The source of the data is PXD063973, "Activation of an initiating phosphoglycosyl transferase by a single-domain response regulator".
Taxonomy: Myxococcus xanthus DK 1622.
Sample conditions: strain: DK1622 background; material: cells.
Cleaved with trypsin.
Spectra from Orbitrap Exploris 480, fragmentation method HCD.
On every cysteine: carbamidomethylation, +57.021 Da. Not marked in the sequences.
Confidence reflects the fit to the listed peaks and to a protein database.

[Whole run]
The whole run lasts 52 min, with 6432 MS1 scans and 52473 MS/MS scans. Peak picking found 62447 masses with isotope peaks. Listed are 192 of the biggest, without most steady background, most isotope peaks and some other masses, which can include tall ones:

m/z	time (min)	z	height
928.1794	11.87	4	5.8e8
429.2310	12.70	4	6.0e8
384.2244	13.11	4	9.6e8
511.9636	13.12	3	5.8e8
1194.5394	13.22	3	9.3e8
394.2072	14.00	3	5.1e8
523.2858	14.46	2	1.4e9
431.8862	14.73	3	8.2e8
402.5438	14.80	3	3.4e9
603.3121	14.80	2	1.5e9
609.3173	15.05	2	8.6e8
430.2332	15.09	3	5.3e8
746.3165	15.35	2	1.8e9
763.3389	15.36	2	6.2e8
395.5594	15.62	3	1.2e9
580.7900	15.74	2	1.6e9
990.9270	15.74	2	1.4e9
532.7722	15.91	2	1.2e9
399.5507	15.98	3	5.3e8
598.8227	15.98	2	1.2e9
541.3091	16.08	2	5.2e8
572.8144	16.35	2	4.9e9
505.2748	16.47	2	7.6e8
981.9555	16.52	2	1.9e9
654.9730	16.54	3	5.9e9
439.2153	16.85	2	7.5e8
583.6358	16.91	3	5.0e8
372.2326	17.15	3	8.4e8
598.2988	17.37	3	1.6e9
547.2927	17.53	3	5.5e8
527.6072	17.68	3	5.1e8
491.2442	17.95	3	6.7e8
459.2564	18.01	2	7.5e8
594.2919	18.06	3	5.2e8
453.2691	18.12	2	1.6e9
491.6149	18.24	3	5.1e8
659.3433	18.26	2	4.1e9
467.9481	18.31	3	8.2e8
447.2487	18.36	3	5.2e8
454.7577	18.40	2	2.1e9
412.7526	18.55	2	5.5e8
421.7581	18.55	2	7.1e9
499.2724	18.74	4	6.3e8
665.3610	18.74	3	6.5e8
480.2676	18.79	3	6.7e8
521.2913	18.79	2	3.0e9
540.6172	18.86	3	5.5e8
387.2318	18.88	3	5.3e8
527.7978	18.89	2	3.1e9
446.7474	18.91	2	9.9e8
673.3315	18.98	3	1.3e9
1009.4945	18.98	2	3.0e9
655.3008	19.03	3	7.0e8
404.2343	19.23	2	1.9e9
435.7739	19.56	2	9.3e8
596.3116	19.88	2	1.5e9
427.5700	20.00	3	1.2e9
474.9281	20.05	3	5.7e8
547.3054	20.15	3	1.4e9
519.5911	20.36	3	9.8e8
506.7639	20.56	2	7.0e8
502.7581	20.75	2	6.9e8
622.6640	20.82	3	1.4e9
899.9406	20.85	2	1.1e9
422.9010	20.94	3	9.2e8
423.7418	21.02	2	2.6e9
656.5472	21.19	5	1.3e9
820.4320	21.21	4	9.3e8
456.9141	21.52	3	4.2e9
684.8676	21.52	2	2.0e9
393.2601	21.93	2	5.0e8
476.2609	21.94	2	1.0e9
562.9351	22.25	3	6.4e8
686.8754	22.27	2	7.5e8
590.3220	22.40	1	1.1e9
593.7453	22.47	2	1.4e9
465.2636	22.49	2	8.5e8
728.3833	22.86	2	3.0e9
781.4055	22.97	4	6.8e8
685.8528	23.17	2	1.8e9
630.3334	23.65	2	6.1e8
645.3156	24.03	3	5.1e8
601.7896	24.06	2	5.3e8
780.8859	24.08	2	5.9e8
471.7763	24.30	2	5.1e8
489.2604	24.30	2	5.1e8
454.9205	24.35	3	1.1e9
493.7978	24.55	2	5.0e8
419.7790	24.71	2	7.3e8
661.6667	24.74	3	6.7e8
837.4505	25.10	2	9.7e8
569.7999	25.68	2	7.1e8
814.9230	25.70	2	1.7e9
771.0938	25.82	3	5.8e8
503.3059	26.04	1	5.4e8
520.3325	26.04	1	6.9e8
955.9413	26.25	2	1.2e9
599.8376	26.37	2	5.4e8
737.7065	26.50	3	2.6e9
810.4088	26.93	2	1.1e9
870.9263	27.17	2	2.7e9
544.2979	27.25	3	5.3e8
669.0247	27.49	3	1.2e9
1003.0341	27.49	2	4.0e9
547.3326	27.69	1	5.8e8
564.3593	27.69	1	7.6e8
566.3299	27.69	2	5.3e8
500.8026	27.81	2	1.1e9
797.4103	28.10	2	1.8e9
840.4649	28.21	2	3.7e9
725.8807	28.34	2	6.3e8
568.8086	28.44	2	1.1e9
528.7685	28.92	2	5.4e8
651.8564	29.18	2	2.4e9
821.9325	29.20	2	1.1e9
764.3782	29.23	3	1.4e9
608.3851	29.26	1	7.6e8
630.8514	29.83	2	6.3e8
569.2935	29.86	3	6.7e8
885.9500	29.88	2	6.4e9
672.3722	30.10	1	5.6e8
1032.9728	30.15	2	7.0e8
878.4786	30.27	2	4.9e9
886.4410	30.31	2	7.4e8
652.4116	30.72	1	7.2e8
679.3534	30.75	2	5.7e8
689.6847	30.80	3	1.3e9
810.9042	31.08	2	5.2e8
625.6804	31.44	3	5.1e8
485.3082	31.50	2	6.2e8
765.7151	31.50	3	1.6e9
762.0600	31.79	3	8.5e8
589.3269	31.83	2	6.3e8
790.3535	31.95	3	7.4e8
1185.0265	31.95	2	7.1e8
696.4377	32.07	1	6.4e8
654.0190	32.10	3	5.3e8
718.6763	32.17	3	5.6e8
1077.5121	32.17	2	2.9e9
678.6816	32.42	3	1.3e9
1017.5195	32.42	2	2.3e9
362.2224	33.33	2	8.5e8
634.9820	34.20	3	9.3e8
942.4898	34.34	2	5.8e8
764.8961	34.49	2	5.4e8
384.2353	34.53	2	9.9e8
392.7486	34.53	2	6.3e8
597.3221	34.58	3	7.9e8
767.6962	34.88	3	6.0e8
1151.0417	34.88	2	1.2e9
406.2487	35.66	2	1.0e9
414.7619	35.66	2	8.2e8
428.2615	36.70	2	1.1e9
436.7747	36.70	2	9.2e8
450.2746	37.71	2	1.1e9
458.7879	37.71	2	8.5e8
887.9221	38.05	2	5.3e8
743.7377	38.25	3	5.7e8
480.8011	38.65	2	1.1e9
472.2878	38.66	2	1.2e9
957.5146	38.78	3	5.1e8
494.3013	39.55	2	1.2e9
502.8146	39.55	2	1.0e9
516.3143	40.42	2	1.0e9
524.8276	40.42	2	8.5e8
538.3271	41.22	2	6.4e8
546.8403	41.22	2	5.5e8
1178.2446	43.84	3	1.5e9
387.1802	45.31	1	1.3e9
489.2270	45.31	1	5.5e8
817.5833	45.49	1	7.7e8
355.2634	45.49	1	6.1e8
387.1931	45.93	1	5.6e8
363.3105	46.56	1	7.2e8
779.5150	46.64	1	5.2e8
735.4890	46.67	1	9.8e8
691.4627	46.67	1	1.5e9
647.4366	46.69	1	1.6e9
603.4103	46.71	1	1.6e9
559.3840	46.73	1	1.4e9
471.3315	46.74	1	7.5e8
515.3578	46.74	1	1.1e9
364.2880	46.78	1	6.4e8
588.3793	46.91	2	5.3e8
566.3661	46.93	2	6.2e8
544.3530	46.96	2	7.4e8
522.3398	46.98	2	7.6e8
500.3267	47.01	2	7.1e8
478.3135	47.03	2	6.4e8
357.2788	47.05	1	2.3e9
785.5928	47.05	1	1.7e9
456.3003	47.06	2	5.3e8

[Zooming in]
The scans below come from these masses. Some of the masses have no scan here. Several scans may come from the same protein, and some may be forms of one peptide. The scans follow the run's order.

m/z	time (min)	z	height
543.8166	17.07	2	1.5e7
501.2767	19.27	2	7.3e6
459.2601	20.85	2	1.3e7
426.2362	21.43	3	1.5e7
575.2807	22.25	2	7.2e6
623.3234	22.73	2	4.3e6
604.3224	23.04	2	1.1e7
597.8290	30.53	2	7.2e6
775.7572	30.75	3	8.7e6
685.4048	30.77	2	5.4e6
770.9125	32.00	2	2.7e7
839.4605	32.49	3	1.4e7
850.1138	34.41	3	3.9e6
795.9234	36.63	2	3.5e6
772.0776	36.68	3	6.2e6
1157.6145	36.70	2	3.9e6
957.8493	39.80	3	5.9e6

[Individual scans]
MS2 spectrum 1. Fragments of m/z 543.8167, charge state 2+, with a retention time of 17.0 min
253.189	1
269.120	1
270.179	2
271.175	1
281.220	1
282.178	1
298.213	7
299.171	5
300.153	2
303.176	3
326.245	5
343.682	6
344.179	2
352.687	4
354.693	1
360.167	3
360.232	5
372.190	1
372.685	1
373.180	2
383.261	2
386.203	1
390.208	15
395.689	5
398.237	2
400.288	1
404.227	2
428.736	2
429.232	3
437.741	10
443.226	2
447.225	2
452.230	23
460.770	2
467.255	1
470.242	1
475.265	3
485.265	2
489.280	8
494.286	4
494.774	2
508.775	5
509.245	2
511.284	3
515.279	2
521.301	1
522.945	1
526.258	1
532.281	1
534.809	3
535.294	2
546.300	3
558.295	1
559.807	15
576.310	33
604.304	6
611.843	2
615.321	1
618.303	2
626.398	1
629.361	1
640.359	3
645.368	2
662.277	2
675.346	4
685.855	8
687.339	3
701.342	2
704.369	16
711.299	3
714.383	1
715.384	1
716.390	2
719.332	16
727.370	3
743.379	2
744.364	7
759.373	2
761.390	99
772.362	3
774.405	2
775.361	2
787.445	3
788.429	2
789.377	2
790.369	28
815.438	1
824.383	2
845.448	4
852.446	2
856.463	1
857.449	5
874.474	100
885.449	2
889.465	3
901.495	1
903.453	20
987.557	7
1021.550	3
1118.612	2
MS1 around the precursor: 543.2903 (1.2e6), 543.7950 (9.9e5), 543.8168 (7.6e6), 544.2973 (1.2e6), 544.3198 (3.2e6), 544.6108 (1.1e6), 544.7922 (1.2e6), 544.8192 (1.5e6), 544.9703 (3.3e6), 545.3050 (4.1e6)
Best candidate: VLLGQSVSQR (confidence 0.99)
Protein: protein-secreting ATPase (gspE, Q1D9E1)
Annotation: y2 at 303.18, y3 at 390.21, y4 at 489.28, y5 at 576.31, y6 at 704.37, y6 2+ at 352.69, y7 at 761.39, y8 at 874.47, y8 2+ at 437.74, y9 at 987.56, y9 2+ at 494.29, b3 at 326.25, b4 at 383.26, y3-NH3 at 373.18, y5-H2O at 558.30, y6-NH3 at 687.34, y6-H2O 2+ at 343.68, y6-NH3 2+ at 344.18, y7-H2O at 743.38, y7-NH3 at 744.36, y7-H2O 2+ at 372.19, y7-NH3 2+ at 372.69, y8-H2O at 856.46, y8-NH3 at 857.45, y8-H2O 2+ at 428.74, y8-NH3 2+ at 429.23, prec-H2O 2+ at 534.81, internal LGQ at 299.17, internal LGQS at 386.20

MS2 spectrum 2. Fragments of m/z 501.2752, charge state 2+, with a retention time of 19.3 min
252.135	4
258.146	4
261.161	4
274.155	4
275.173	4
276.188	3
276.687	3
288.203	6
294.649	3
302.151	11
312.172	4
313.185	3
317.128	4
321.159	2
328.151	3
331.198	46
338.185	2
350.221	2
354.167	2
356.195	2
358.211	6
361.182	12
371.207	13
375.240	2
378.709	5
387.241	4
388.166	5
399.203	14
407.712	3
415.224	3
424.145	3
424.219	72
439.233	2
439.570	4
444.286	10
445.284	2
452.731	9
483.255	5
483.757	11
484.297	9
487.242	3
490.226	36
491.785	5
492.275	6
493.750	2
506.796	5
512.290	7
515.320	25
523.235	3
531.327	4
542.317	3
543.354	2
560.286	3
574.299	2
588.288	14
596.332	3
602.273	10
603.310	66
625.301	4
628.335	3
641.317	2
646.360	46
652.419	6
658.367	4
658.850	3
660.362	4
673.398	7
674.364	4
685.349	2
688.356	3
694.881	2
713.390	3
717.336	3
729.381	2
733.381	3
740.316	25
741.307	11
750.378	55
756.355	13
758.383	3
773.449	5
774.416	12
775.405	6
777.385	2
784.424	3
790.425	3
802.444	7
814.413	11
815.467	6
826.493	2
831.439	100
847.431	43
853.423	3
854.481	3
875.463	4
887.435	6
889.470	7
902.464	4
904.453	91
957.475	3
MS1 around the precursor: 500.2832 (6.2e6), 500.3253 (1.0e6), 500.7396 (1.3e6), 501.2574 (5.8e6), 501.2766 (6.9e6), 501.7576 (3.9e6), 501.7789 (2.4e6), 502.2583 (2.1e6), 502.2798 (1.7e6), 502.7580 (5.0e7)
Best candidate: GIGQMAISPK (confidence 0.99)
Protein: protein-secreting ATPase (gspE, Q1D9E1)
Annotation: y3 at 331.20, y4 at 444.29, y5 at 515.32, y6 at 646.36, y7 at 774.42, y8 at 831.44, b4 at 356.20, b5 at 487.24, b8 at 758.38, y3-H2O at 313.19, y7-H2O 2+ at 378.71, y8-NH3 at 814.41, y8-NH3 2+ at 407.71, b4-H2O at 338.19, prec-H2O 2+ at 492.28, internal GQM at 317.13, internal GQMA at 388.17

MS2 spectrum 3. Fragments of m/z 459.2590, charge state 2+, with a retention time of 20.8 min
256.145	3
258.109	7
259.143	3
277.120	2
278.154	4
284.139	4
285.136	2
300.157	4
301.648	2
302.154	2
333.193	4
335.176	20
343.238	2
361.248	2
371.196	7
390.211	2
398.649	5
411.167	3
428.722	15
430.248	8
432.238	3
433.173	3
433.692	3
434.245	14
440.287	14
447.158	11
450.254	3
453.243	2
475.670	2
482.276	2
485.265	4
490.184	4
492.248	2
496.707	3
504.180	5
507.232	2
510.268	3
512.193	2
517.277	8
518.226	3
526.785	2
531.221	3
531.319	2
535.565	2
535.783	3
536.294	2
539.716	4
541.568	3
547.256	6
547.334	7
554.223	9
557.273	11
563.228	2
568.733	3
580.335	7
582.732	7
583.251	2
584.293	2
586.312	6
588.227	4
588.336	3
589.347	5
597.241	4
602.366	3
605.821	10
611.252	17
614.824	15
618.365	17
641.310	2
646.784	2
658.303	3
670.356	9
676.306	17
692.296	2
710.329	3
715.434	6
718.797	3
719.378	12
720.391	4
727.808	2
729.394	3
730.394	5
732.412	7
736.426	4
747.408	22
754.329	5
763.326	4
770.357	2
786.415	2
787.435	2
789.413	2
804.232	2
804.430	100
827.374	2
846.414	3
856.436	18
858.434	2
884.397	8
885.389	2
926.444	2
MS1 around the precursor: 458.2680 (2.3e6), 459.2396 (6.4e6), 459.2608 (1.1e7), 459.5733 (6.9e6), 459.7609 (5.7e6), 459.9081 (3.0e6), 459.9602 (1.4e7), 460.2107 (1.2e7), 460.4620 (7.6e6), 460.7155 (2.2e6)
Best candidate: IGEALVGMK (confidence 0.99)
Protein: protein-secreting ATPase (gspE, Q1D9E1)
Annotation: y2 at 278.15, y3 at 335.18, y4 at 434.25, y5 at 547.33, y6 at 618.37, y7 at 747.41, y8 at 804.43, b3 at 300.16, b4 at 371.20, y7-H2O at 729.39, y8-H2O at 786.42, prec-H2O 2+ at 450.25, internal GEA at 258.11

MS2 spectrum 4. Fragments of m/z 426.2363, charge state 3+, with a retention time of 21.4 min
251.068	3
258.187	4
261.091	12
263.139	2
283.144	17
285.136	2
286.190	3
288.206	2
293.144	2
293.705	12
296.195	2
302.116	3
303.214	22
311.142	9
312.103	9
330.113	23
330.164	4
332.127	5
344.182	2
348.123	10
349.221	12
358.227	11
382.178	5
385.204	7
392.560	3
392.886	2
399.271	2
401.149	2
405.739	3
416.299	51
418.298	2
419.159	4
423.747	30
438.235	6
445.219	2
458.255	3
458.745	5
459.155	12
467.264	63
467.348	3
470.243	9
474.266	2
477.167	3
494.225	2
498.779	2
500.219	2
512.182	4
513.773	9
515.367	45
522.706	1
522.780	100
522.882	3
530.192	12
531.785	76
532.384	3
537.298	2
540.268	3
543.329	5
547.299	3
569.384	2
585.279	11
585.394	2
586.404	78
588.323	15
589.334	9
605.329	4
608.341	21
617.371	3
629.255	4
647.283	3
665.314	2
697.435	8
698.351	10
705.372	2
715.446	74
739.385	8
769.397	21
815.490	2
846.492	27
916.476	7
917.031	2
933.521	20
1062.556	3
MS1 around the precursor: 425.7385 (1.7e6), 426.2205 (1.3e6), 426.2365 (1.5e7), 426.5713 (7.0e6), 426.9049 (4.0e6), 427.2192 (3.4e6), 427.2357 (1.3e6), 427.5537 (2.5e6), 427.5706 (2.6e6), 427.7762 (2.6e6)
Best candidate: TLESMEAVIKR (confidence 0.99)
Protein: protein-secreting ATPase (gspE, Q1D9E1)
Annotation: y2 at 303.21, y3 at 416.30, y4 at 515.37, y4 2+ at 258.19, y5 at 586.40, y5 2+ at 293.71, y6 at 715.45, y6 2+ at 358.23, y7 at 846.49, y7 2+ at 423.75, y8 at 933.52, y8 2+ at 467.26, y9 at 1062.56, y9 2+ at 531.79, y10 2+ at 588.32, b3 at 344.18, y2-NH3 at 286.19, y3-NH3 at 399.27, y6-H2O at 697.44, y6-H2O 2+ at 349.22, y8-H2O 2+ at 458.26, y8-NH3 2+ at 458.75, y9-H2O 2+ at 522.78, internal ME at 261.09, internal ESM-H2O at 330.11, internal LES at 330.16, internal MEA at 332.13, internal ESM at 348.12, internal SMEA at 419.16, internal ESME at 477.17

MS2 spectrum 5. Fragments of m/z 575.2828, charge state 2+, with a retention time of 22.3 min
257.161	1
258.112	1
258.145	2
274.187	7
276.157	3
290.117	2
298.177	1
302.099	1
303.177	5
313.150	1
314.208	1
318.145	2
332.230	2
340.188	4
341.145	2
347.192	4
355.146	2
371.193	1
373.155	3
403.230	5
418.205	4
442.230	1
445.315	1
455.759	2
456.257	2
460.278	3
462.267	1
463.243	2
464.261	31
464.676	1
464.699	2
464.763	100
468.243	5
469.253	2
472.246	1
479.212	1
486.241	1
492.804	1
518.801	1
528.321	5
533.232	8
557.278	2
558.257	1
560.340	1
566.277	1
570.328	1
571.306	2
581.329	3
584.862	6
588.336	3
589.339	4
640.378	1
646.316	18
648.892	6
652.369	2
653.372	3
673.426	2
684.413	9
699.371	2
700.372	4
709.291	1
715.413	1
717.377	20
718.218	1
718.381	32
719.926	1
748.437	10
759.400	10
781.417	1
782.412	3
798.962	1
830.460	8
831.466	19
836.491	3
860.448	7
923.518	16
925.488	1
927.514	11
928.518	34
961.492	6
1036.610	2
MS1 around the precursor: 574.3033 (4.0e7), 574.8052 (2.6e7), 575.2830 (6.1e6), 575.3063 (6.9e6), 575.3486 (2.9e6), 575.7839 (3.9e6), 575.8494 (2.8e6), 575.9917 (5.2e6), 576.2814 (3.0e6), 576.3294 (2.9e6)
Best candidate: GMTTLLDDGAR (confidence 0.90)
Protein: protein-secreting ATPase (gspE, Q1D9E1)
Annotation: y3 at 303.18, y4 at 418.21, y5 at 533.23, y6 at 646.32, y7 at 759.40, y8 at 860.45, y9 at 961.49, b3 at 290.12, y5-H2O 2+ at 258.11, y9-H2O 2+ at 472.25, b4-H2O at 373.16, b5-H2O at 486.24, prec-H2O 2+ at 566.28
Probable co-eluting peptide: GYPIEQLAEK [z=2] - y2 at 276.16, b3 at 318.15, y3 at 347.19, y4 at 460.28, y5 at 588.34, y6 at 717.38, y7 at 830.46, y8 at 927.51

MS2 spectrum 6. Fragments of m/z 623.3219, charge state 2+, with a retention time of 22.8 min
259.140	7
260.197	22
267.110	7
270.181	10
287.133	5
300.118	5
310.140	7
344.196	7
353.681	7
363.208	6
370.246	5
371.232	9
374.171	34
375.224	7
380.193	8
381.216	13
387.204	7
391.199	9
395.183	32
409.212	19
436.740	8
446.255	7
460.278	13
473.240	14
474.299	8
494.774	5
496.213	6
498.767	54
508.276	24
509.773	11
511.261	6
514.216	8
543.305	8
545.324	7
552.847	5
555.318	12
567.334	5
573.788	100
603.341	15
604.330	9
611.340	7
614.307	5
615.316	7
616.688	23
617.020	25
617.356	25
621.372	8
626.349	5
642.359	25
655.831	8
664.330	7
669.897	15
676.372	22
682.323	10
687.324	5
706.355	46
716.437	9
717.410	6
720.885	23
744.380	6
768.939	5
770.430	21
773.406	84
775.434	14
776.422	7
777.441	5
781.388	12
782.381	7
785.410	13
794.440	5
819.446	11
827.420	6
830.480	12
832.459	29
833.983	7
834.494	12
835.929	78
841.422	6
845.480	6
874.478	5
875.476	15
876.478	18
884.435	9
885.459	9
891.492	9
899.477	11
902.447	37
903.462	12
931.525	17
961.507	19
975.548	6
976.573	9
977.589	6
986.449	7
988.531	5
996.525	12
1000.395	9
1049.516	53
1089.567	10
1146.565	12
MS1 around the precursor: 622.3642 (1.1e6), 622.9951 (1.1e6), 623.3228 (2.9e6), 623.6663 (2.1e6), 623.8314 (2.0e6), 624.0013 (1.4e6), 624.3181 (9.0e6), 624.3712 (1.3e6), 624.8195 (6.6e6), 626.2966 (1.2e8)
Best candidate: VPFEPTDAELK (confidence 0.99)
Protein: protein-secreting ATPase (gspE, Q1D9E1)
Annotation: y2 at 260.20, y4 at 460.28, y7 at 773.41, y7 2+ at 387.20, y8 at 902.45, y9 at 1049.52, y10 at 1146.57, y10 2+ at 573.79, b3 at 344.20, b4 at 473.24, b9 at 986.45, y3-H2O at 371.23, y8-H2O at 884.44, internal PFE at 374.17, internal PTDAE at 514.22

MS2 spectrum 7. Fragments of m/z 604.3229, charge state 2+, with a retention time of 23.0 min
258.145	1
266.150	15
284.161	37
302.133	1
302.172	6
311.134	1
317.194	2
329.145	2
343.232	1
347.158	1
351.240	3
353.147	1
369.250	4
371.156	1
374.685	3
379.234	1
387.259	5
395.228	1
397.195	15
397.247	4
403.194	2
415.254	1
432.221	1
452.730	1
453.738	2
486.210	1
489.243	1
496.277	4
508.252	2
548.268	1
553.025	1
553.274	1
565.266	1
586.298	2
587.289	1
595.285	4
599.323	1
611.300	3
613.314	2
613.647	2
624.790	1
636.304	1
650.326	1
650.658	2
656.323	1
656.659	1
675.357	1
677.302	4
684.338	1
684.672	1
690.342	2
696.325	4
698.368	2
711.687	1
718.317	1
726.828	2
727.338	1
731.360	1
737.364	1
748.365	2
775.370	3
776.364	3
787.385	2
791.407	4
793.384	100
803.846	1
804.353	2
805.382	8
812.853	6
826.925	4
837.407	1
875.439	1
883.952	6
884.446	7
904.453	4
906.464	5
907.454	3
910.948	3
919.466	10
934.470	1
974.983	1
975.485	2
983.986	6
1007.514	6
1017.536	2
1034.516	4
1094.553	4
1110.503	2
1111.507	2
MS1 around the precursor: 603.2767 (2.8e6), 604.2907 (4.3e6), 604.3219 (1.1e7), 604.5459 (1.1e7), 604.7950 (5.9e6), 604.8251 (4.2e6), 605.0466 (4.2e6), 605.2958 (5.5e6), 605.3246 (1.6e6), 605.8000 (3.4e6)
Best candidate: LSTIPTSFGER (confidence 0.90)
Protein: protein-secreting ATPase (gspE, Q1D9E1)
Annotation: y4 at 508.25, y5 at 595.29, y6 at 696.33, y7 at 793.38, y7 2+ at 397.20, y8 at 906.46, y8 2+ at 453.74, y9 at 1007.51, y10 at 1094.55, b3 at 302.17, b4 at 415.25, y7-H2O at 775.37, y7-NH3 at 776.36, b3-H2O at 284.16, b4-H2O at 397.25, a4 at 387.26
Probable co-eluting peptide: ALGDFGHGFTQGGMDAAR [z=3] - y3 at 317.19, y4 at 432.22, y7 at 677.30, y11 at 1110.50

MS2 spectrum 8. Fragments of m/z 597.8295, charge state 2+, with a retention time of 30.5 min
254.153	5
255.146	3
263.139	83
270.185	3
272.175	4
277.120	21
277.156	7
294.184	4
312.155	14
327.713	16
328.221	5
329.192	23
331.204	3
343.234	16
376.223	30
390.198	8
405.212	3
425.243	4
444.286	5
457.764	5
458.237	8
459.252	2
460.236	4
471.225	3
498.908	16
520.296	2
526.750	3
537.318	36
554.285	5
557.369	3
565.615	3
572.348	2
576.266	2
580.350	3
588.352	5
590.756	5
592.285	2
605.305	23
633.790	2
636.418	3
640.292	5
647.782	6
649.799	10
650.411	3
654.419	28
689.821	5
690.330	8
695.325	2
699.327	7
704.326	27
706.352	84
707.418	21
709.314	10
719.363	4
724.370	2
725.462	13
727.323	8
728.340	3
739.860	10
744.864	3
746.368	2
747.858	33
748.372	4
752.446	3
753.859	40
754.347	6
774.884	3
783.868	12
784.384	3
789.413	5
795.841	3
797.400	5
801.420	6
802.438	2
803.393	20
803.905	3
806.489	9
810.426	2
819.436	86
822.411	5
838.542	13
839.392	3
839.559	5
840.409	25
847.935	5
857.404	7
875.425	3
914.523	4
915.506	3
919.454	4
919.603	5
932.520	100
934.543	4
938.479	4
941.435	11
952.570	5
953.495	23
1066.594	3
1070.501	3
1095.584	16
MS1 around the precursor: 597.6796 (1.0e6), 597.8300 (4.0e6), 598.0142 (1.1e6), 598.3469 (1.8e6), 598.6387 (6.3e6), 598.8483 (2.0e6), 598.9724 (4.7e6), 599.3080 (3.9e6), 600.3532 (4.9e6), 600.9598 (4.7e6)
Best candidate: VYLLTFEGPR (confidence 0.99)
Protein: NADH dehydrogenase I, L subunit (MXAN_1082, Q1DDD1)
Annotation: y2 at 272.18, y3 at 329.19, y4 at 458.24, y5 at 605.31, y6 at 706.35, y7 at 819.44, y8 at 932.52, y9 at 1095.58, b2 at 263.14, b3 at 376.22, y2-NH3 at 255.15, y7-H2O at 801.42, b5-H2O at 572.35, internal FE at 277.12, internal YL at 277.16, internal LLT at 328.22

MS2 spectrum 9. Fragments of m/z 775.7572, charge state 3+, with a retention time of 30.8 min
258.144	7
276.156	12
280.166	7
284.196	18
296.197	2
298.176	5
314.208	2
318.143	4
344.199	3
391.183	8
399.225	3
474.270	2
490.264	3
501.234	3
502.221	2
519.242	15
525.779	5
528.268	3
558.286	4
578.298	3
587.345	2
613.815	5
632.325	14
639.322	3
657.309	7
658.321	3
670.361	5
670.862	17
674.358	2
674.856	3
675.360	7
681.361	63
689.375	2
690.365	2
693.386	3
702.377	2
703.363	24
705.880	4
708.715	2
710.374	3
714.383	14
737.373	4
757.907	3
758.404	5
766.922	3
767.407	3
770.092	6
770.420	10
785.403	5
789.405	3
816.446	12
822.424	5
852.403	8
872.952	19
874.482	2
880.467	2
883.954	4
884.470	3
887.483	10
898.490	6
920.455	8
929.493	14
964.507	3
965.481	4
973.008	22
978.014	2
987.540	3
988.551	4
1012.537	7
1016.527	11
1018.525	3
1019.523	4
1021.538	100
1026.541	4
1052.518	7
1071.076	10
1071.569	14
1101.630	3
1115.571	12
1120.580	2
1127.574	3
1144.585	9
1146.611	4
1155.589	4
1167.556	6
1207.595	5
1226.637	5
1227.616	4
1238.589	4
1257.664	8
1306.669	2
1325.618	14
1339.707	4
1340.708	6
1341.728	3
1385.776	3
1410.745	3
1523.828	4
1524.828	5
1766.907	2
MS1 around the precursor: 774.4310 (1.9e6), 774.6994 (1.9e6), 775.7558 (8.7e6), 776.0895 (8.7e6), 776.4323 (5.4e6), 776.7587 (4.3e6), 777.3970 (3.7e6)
Best candidate: AIVPSLTEEKLQEALAIQDEK (confidence 0.99)
Protein: protein-secreting ATPase (gspE, Q1D9E1)
Annotation: y2 at 276.16, y3 at 391.18, y4 at 519.24, y5 at 632.33, y6 at 703.36, y7 at 816.45, y8 at 887.48, y9 at 1016.53, y10 at 1144.59, y11 at 1257.66, y12 at 1385.78, y12 2+ at 693.39, y13 2+ at 757.91, y14 2+ at 822.42, y15 2+ at 872.95, y16 2+ at 929.49, y17 2+ at 973.01, y18 2+ at 1021.54, y18 3+ at 681.36, y19 2+ at 1071.08, y19 3+ at 714.38, b3 at 284.20, y2-H2O at 258.14, y4-H2O at 501.23, y18-H2O 2+ at 1012.54, internal PSL-H2O at 280.17, internal PSL at 298.18, internal PSLT at 399.23, internal PSLTE at 528.27, internal PSLTEE at 657.31, y13 2+ M+1 at 758.40, y19 2+ M+1 at 1071.57

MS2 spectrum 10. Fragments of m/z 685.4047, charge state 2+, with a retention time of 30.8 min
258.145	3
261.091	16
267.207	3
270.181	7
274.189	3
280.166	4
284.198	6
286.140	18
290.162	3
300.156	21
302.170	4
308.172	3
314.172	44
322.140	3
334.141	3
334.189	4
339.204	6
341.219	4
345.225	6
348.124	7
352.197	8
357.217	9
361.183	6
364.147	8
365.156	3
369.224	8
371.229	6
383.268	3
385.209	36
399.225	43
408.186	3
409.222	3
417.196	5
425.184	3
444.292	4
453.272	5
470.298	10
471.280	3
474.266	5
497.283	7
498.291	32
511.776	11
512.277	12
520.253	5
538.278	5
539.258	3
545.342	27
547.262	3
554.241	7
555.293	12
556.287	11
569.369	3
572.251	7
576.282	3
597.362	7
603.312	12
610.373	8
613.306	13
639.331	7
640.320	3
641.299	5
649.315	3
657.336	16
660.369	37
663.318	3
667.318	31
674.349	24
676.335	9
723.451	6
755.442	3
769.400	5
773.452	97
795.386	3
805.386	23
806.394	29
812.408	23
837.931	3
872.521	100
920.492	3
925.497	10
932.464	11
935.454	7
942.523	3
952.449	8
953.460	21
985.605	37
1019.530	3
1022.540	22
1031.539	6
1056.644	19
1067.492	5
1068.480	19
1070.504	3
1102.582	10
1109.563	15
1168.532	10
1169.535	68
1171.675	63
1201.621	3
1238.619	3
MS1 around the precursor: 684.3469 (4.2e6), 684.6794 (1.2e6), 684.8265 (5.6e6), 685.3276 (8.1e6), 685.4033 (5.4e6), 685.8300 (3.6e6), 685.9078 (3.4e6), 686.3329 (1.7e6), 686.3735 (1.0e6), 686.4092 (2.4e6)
Best candidate: VVDALVIDTVAVR (confidence 0.99)
Protein: NADH dehydrogenase I, L subunit (MXAN_1082, Q1DDD1)
Annotation: y2 at 274.19, y3 at 345.23, y4 at 444.29, y5 at 545.34, y6 at 660.37, y7 at 773.45, y8 at 872.52, y9 at 985.61, y10 at 1056.64, y11 at 1171.68, b3 at 314.17, b4 at 385.21, b5 at 498.29, b6 at 597.36, y7-H2O at 755.44, a4 at 357.22, a5 at 470.30, a6 at 569.37, internal VAV at 270.18, internal ALV at 284.20, internal VDA at 286.14, internal DAL at 300.16, internal TVAV at 371.23, internal VDAL at 399.23
Probable co-eluting peptide: TVTDFMAELDAR [z=2] - b3 at 302.17, y3 at 361.18, b4 at 417.20, y4 at 474.27, y5 at 603.31, y6 at 674.35, y7 at 805.39, y9 at 1067.49, y10 at 1168.53

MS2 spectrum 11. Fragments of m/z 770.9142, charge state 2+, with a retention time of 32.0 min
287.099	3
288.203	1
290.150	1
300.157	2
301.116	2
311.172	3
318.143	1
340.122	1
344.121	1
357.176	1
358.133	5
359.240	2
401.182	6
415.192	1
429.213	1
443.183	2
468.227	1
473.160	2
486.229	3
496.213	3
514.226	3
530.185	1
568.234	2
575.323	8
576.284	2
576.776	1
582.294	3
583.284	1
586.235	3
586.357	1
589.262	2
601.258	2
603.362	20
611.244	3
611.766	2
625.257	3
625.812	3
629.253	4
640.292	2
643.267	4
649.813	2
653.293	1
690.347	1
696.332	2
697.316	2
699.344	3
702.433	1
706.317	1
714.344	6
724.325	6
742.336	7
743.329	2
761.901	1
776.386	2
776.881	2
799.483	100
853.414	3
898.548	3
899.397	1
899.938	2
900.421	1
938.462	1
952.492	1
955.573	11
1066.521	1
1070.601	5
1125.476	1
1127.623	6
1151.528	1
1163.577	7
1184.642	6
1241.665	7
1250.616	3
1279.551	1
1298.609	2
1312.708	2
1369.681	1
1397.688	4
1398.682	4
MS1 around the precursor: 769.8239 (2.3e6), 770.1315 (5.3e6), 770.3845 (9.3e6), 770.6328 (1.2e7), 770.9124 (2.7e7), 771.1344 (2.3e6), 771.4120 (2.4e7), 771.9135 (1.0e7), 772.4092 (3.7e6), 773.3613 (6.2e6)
Best candidate: unassigned
Seems to contain ions of: VPGGPNVRDDSGVFPGYTVPNVYDPMISK [z=4] - b4 at 311.17, y5 at 575.32, y6 at 690.35, y7 at 853.41, y9 at 1066.52, y10 at 1163.58, b13 at 1250.62, b14 at 1397.69

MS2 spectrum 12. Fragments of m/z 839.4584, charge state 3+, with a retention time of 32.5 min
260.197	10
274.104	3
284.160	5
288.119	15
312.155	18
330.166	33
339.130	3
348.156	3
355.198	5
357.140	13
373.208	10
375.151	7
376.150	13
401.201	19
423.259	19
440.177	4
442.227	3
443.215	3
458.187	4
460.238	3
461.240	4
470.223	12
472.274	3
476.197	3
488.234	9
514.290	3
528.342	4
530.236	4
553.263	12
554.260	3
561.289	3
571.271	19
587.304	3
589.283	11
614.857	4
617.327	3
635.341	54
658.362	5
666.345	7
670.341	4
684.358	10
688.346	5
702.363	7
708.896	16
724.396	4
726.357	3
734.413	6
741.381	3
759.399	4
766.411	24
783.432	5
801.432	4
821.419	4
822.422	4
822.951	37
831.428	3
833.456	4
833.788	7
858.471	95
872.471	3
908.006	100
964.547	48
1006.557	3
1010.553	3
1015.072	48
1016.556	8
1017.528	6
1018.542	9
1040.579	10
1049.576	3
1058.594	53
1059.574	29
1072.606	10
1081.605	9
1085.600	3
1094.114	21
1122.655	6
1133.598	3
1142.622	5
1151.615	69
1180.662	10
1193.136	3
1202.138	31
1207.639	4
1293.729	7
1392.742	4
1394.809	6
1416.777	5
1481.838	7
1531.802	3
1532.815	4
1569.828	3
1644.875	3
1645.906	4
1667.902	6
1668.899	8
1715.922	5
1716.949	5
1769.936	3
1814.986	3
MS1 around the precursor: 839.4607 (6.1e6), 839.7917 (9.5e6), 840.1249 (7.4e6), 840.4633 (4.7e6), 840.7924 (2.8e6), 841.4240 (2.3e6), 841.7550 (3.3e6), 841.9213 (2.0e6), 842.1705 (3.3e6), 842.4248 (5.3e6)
Best candidate: ITDASTLVALDTSRPQLVPDYLK (confidence 0.99)
Protein: NADH dehydrogenase I, L subunit (MXAN_1082, Q1DDD1)
Annotation: y2 at 260.20, y3 at 423.26, y5 at 635.34, y6 at 734.41, y9 at 1072.61, y10 2+ at 614.86, y11 2+ at 658.36, y12 at 1416.78, y12 2+ at 708.90, y13 at 1531.80, y13 2+ at 766.41, y14 at 1644.88, y14 2+ at 822.95, y15 at 1715.92, y15 2+ at 858.47, y16 at 1814.99, y16 2+ at 908.01, y17 2+ at 964.55, y18 2+ at 1015.07, y19 2+ at 1058.59, y20 2+ at 1094.11, y21 2+ at 1151.62, y22 2+ at 1202.14, b3 at 330.17, b4 at 401.20, b5 at 488.23, b6 at 589.28, b7 at 702.36, b8 at 801.43, b9 at 872.47, y5-H2O at 617.33, y18-NH3 2+ at 1006.56, y19-H2O 2+ at 1049.58, y20-NH3 2+ at 1085.60, y21-H2O 2+ at 1142.62, y22-H2O 2+ at 1193.14, b3-H2O at 312.16, b5-H2O at 470.22, b6-H2O at 571.27, b7-H2O at 684.36, b8-H2O at 783.43, a4 at 373.21, a5 at 460.24, a6 at 561.29, prec-H2O 3+ at 833.46, prec-NH3 3+ at 833.79, internal DAS at 274.10, internal TDA at 288.12, internal TDAS at 375.15, internal PDY at 376.15, y13 M+1 at 1532.82

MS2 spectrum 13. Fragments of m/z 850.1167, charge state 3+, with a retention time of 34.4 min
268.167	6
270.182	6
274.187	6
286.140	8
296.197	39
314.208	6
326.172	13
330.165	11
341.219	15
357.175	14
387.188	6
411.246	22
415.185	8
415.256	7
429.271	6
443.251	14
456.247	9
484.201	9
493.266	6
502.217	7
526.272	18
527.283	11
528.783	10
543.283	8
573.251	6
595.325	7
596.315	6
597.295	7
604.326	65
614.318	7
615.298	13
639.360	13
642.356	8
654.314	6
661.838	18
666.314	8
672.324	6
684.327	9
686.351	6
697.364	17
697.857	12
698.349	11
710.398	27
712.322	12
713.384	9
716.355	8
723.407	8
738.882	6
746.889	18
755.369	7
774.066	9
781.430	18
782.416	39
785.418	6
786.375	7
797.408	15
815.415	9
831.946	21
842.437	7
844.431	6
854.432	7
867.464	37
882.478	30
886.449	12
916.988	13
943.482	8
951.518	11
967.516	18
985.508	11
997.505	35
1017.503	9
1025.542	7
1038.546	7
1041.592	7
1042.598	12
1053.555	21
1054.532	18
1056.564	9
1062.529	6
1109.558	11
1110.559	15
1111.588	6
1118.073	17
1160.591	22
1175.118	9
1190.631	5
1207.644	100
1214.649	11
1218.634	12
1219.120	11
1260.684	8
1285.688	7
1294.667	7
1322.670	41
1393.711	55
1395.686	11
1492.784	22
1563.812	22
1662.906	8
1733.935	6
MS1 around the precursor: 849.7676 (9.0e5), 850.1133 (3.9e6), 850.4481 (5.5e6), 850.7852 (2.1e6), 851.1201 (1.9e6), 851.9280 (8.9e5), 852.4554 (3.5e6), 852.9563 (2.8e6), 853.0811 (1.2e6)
Best candidate: LSLEGDTVAVAVADPLDTAALDHVR (confidence 0.99)
Protein: protein-secreting ATPase (gspE, Q1D9E1)
Annotation: y2 at 274.19, y3 at 411.25, y4 at 526.27, y5 at 639.36, y6 at 710.40, y7 at 781.43, y8 at 882.48, y9 at 997.51, y11 at 1207.64, y11 2+ at 604.33, y12 at 1322.67, y12 2+ at 661.84, y13 at 1393.71, y13 2+ at 697.36, y14 at 1492.78, y14 2+ at 746.89, y15 at 1563.81, y15 2+ at 782.42, y16 at 1662.91, y16 2+ at 831.95, y17 at 1733.94, y17 2+ at 867.46, y18 2+ at 916.99, y19 2+ at 967.52, y21 2+ at 1053.56, y22 2+ at 1118.07, b3 at 314.21, b4 at 443.25, b6 at 615.30, b7 at 716.36, b8 at 815.42, b9 at 886.45, b10 at 985.51, b11 at 1056.56, y11-NH3 at 1190.63, y11-H2O 2+ at 595.33, y22-NH3 2+ at 1109.56, b3-H2O at 296.20, b6-H2O at 597.30, b7-H2O at 698.35, b8-H2O at 797.41, b11-H2O at 1038.55, a4 at 415.26, prec-NH3 3+ at 844.43, internal VAV at 270.18, internal VAD at 286.14, internal DPL at 326.17, internal SLE at 330.17, internal VAVA at 341.22, internal AVAD at 357.18, internal SLEG at 387.19, internal LEGD at 415.19

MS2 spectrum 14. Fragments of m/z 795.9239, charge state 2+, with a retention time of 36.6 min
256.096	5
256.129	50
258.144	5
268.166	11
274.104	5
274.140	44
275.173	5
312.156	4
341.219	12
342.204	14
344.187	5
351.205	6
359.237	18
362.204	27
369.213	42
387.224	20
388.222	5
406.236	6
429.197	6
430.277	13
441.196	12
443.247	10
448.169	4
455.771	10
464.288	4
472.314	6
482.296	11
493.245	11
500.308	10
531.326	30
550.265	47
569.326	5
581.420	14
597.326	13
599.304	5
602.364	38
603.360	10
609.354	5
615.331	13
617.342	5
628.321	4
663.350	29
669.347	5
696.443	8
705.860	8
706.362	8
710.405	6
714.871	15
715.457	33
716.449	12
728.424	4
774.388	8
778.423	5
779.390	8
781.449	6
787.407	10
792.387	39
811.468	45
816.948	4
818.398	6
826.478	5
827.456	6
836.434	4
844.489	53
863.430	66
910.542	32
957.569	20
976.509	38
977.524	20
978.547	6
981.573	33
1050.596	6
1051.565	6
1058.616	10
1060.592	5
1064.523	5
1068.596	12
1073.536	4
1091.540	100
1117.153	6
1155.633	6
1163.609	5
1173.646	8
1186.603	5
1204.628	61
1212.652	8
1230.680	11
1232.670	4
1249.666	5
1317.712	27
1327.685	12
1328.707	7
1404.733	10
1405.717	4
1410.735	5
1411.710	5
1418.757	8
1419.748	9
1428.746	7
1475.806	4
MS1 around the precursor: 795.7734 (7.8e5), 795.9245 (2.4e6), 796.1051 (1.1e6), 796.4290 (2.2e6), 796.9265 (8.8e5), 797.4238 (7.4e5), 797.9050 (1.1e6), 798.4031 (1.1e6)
Best candidate: TATLLDLAEIGMSQK (confidence 0.99)
Protein: protein-secreting ATPase (gspE, Q1D9E1)
Annotation: y2 at 275.17, y3 at 362.20, y4 at 493.25, y5 at 550.27, y6 at 663.35, y7 at 792.39, y8 at 863.43, y9 at 976.51, y10 at 1091.54, y11 at 1204.63, y12 at 1317.71, y13 at 1418.76, b3 at 274.14, b4 at 387.22, b5 at 500.31, b6 at 615.33, b7 at 728.42, y2-NH3 at 258.14, y7-H2O at 774.39, y10-H2O at 1073.54, b3-H2O at 256.13, b4-H2O at 369.21, b5-H2O at 482.30, b6-H2O at 597.33, b7-H2O at 710.41, b8-H2O at 781.45, a5 at 472.31, prec-NH3 2+ at 787.41, internal LLD at 342.20, internal DLAE at 429.20, internal TLLD at 443.25
Probable co-eluting peptide: RVLIVDDVASSGDTLELATALAR [z=3] - y4 at 430.28, y5 at 531.33, y6 at 602.36, b6 at 696.44, b7 at 811.47, y8 at 844.49, b8 at 910.54, y9 at 957.57, b9 at 981.57, y10 at 1058.62, b11 at 1155.63, y11 at 1173.65, b12 at 1212.65, b13 at 1327.69, y14 at 1404.73

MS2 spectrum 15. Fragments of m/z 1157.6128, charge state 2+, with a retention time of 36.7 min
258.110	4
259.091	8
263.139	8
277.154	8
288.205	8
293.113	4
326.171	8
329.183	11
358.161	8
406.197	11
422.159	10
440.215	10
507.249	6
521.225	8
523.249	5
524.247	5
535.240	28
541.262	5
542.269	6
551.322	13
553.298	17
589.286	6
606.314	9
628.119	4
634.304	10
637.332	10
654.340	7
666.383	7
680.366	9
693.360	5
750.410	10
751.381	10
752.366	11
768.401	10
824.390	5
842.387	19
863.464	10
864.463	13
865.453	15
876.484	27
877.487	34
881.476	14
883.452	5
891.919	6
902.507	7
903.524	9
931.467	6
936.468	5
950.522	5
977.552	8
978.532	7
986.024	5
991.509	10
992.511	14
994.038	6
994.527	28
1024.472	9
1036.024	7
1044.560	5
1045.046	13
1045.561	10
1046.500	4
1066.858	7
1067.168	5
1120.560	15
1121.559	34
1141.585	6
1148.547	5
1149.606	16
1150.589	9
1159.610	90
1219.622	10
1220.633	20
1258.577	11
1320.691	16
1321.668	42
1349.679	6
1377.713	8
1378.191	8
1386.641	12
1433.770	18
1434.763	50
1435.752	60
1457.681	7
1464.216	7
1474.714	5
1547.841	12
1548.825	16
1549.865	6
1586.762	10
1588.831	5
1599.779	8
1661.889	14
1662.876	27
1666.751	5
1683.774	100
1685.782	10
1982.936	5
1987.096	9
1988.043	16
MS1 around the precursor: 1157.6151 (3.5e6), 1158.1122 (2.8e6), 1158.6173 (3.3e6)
Best candidate: INTPDLNILTVEDPVEYQLK (confidence 0.99)
Protein: protein-secreting ATPase (gspE, Q1D9E1)
Annotation: y4 at 551.32, y5 at 680.37, y7 at 876.48, y8 at 991.51, y9 at 1120.56, y10 at 1219.62, y11 at 1320.69, y12 at 1433.77, b3 at 329.18, b5 at 541.26, b6 at 654.34, b7 at 768.40, b8 at 881.48, b5-H2O at 523.25, b8-H2O at 863.46, b8-NH3 at 864.46

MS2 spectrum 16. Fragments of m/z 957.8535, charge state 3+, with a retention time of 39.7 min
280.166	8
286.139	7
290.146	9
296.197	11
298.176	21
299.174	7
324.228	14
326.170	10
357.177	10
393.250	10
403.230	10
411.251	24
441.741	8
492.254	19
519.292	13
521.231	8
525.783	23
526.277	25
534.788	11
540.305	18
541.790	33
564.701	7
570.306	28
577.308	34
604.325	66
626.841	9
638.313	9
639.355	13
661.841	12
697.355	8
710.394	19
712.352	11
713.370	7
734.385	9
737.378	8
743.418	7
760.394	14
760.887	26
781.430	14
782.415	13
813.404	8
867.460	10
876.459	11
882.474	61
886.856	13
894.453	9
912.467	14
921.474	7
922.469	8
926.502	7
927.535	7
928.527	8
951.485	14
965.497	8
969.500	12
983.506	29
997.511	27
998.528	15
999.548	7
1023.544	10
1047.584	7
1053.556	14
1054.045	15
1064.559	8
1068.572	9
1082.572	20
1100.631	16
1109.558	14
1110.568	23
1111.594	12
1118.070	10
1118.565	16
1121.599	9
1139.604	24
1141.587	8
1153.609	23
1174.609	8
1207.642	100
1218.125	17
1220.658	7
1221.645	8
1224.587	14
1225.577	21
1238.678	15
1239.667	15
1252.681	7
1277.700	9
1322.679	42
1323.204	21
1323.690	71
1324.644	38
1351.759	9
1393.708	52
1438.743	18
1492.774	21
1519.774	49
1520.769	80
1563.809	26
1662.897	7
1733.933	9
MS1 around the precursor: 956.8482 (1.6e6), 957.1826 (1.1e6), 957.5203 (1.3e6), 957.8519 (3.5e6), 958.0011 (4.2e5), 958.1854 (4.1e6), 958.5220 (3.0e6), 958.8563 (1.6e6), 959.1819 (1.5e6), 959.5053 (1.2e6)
Compared with scan 13, the neutral mass is about 323.21 Da heavier. The peaks in common include that scan's y14, y15, y15 2+, y16, y17, y17 2+, y21 2+ and y22 2+.
Best candidate: ILPLSLEGDTVAVAVADPLDTAALDHVR (confidence 0.99)
Protein: protein-secreting ATPase (gspE, Q1D9E1)
Annotation: y3 at 411.25, y4 at 526.28, y5 at 639.36, y6 at 710.39, y7 at 781.43, y8 at 882.47, y8 2+ at 441.74, y9 at 997.51, y11 at 1207.64, y11 2+ at 604.33, y12 at 1322.68, y12 2+ at 661.84, y13 at 1393.71, y13 2+ at 697.36, y14 at 1492.77, y15 at 1563.81, y15 2+ at 782.42, y16 at 1662.90, y17 at 1733.93, y17 2+ at 867.46, y21 2+ at 1053.56, y22 2+ at 1118.07, y23 2+ at 1174.61, y24 2+ at 1218.13, y26 2+ at 1323.20, b3 at 324.23, y22-NH3 2+ at 1109.56, internal PLS-H2O at 280.17, internal VAD at 286.14, internal PLS at 298.18, internal DPL at 326.17, internal AVAD at 357.18, internal PLSLE at 540.31, y22 2+ M+1 at 1118.57

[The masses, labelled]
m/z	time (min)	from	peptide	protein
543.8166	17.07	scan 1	VLLGQSVSQR	gspE
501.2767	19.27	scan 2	GIGQMAISPK	gspE
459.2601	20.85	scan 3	IGEALVGMK	gspE
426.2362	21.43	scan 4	TLESMEAVIKR	gspE
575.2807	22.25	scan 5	GMTTLLDDGAR	gspE
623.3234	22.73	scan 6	VPFEPTDAELK	gspE
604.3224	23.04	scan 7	LSTIPTSFGER	gspE
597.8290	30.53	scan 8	VYLLTFEGPR	NADH dehydrogenase I, L subunit (Q1DDD1)
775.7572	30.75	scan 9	AIVPSLTEEKLQEALAIQDEK	gspE
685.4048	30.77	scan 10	VVDALVIDTVAVR	NADH dehydrogenase I, L subunit (Q1DDD1)
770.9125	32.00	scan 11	no label	-
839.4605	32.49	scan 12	ITDASTLVALDTSRPQLVPDYLK	NADH dehydrogenase I, L subunit (Q1DDD1)
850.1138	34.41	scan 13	LSLEGDTVAVAVADPLDTAALDHVR	gspE
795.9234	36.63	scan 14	TATLLDLAEIGMSQK	gspE
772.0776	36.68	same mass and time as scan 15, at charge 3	INTPDLNILTVEDPVEYQLK	gspE
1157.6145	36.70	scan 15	INTPDLNILTVEDPVEYQLK	gspE
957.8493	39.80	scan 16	ILPLSLEGDTVAVAVADPLDTAALDHVR	gspE

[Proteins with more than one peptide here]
- Scans 1, 2, 3, 4, 5, 6, 7, 9, 13, 14, 15 and 16: 12 peptides of protein-secreting ATPase (gspE, Q1D9E1). These scans cover residues 46-66, 70-78, 124-161, 305-315, 324-349, 375-404, 496-506 and 575-585 of its 605 residues.
- Scans 8, 10 and 12: 3 peptides of NADH dehydrogenase I, L subunit (MXAN_1082, Q1DDD1). These scans cover residues 514-523, 585-607 and 674-686 of its 731 residues.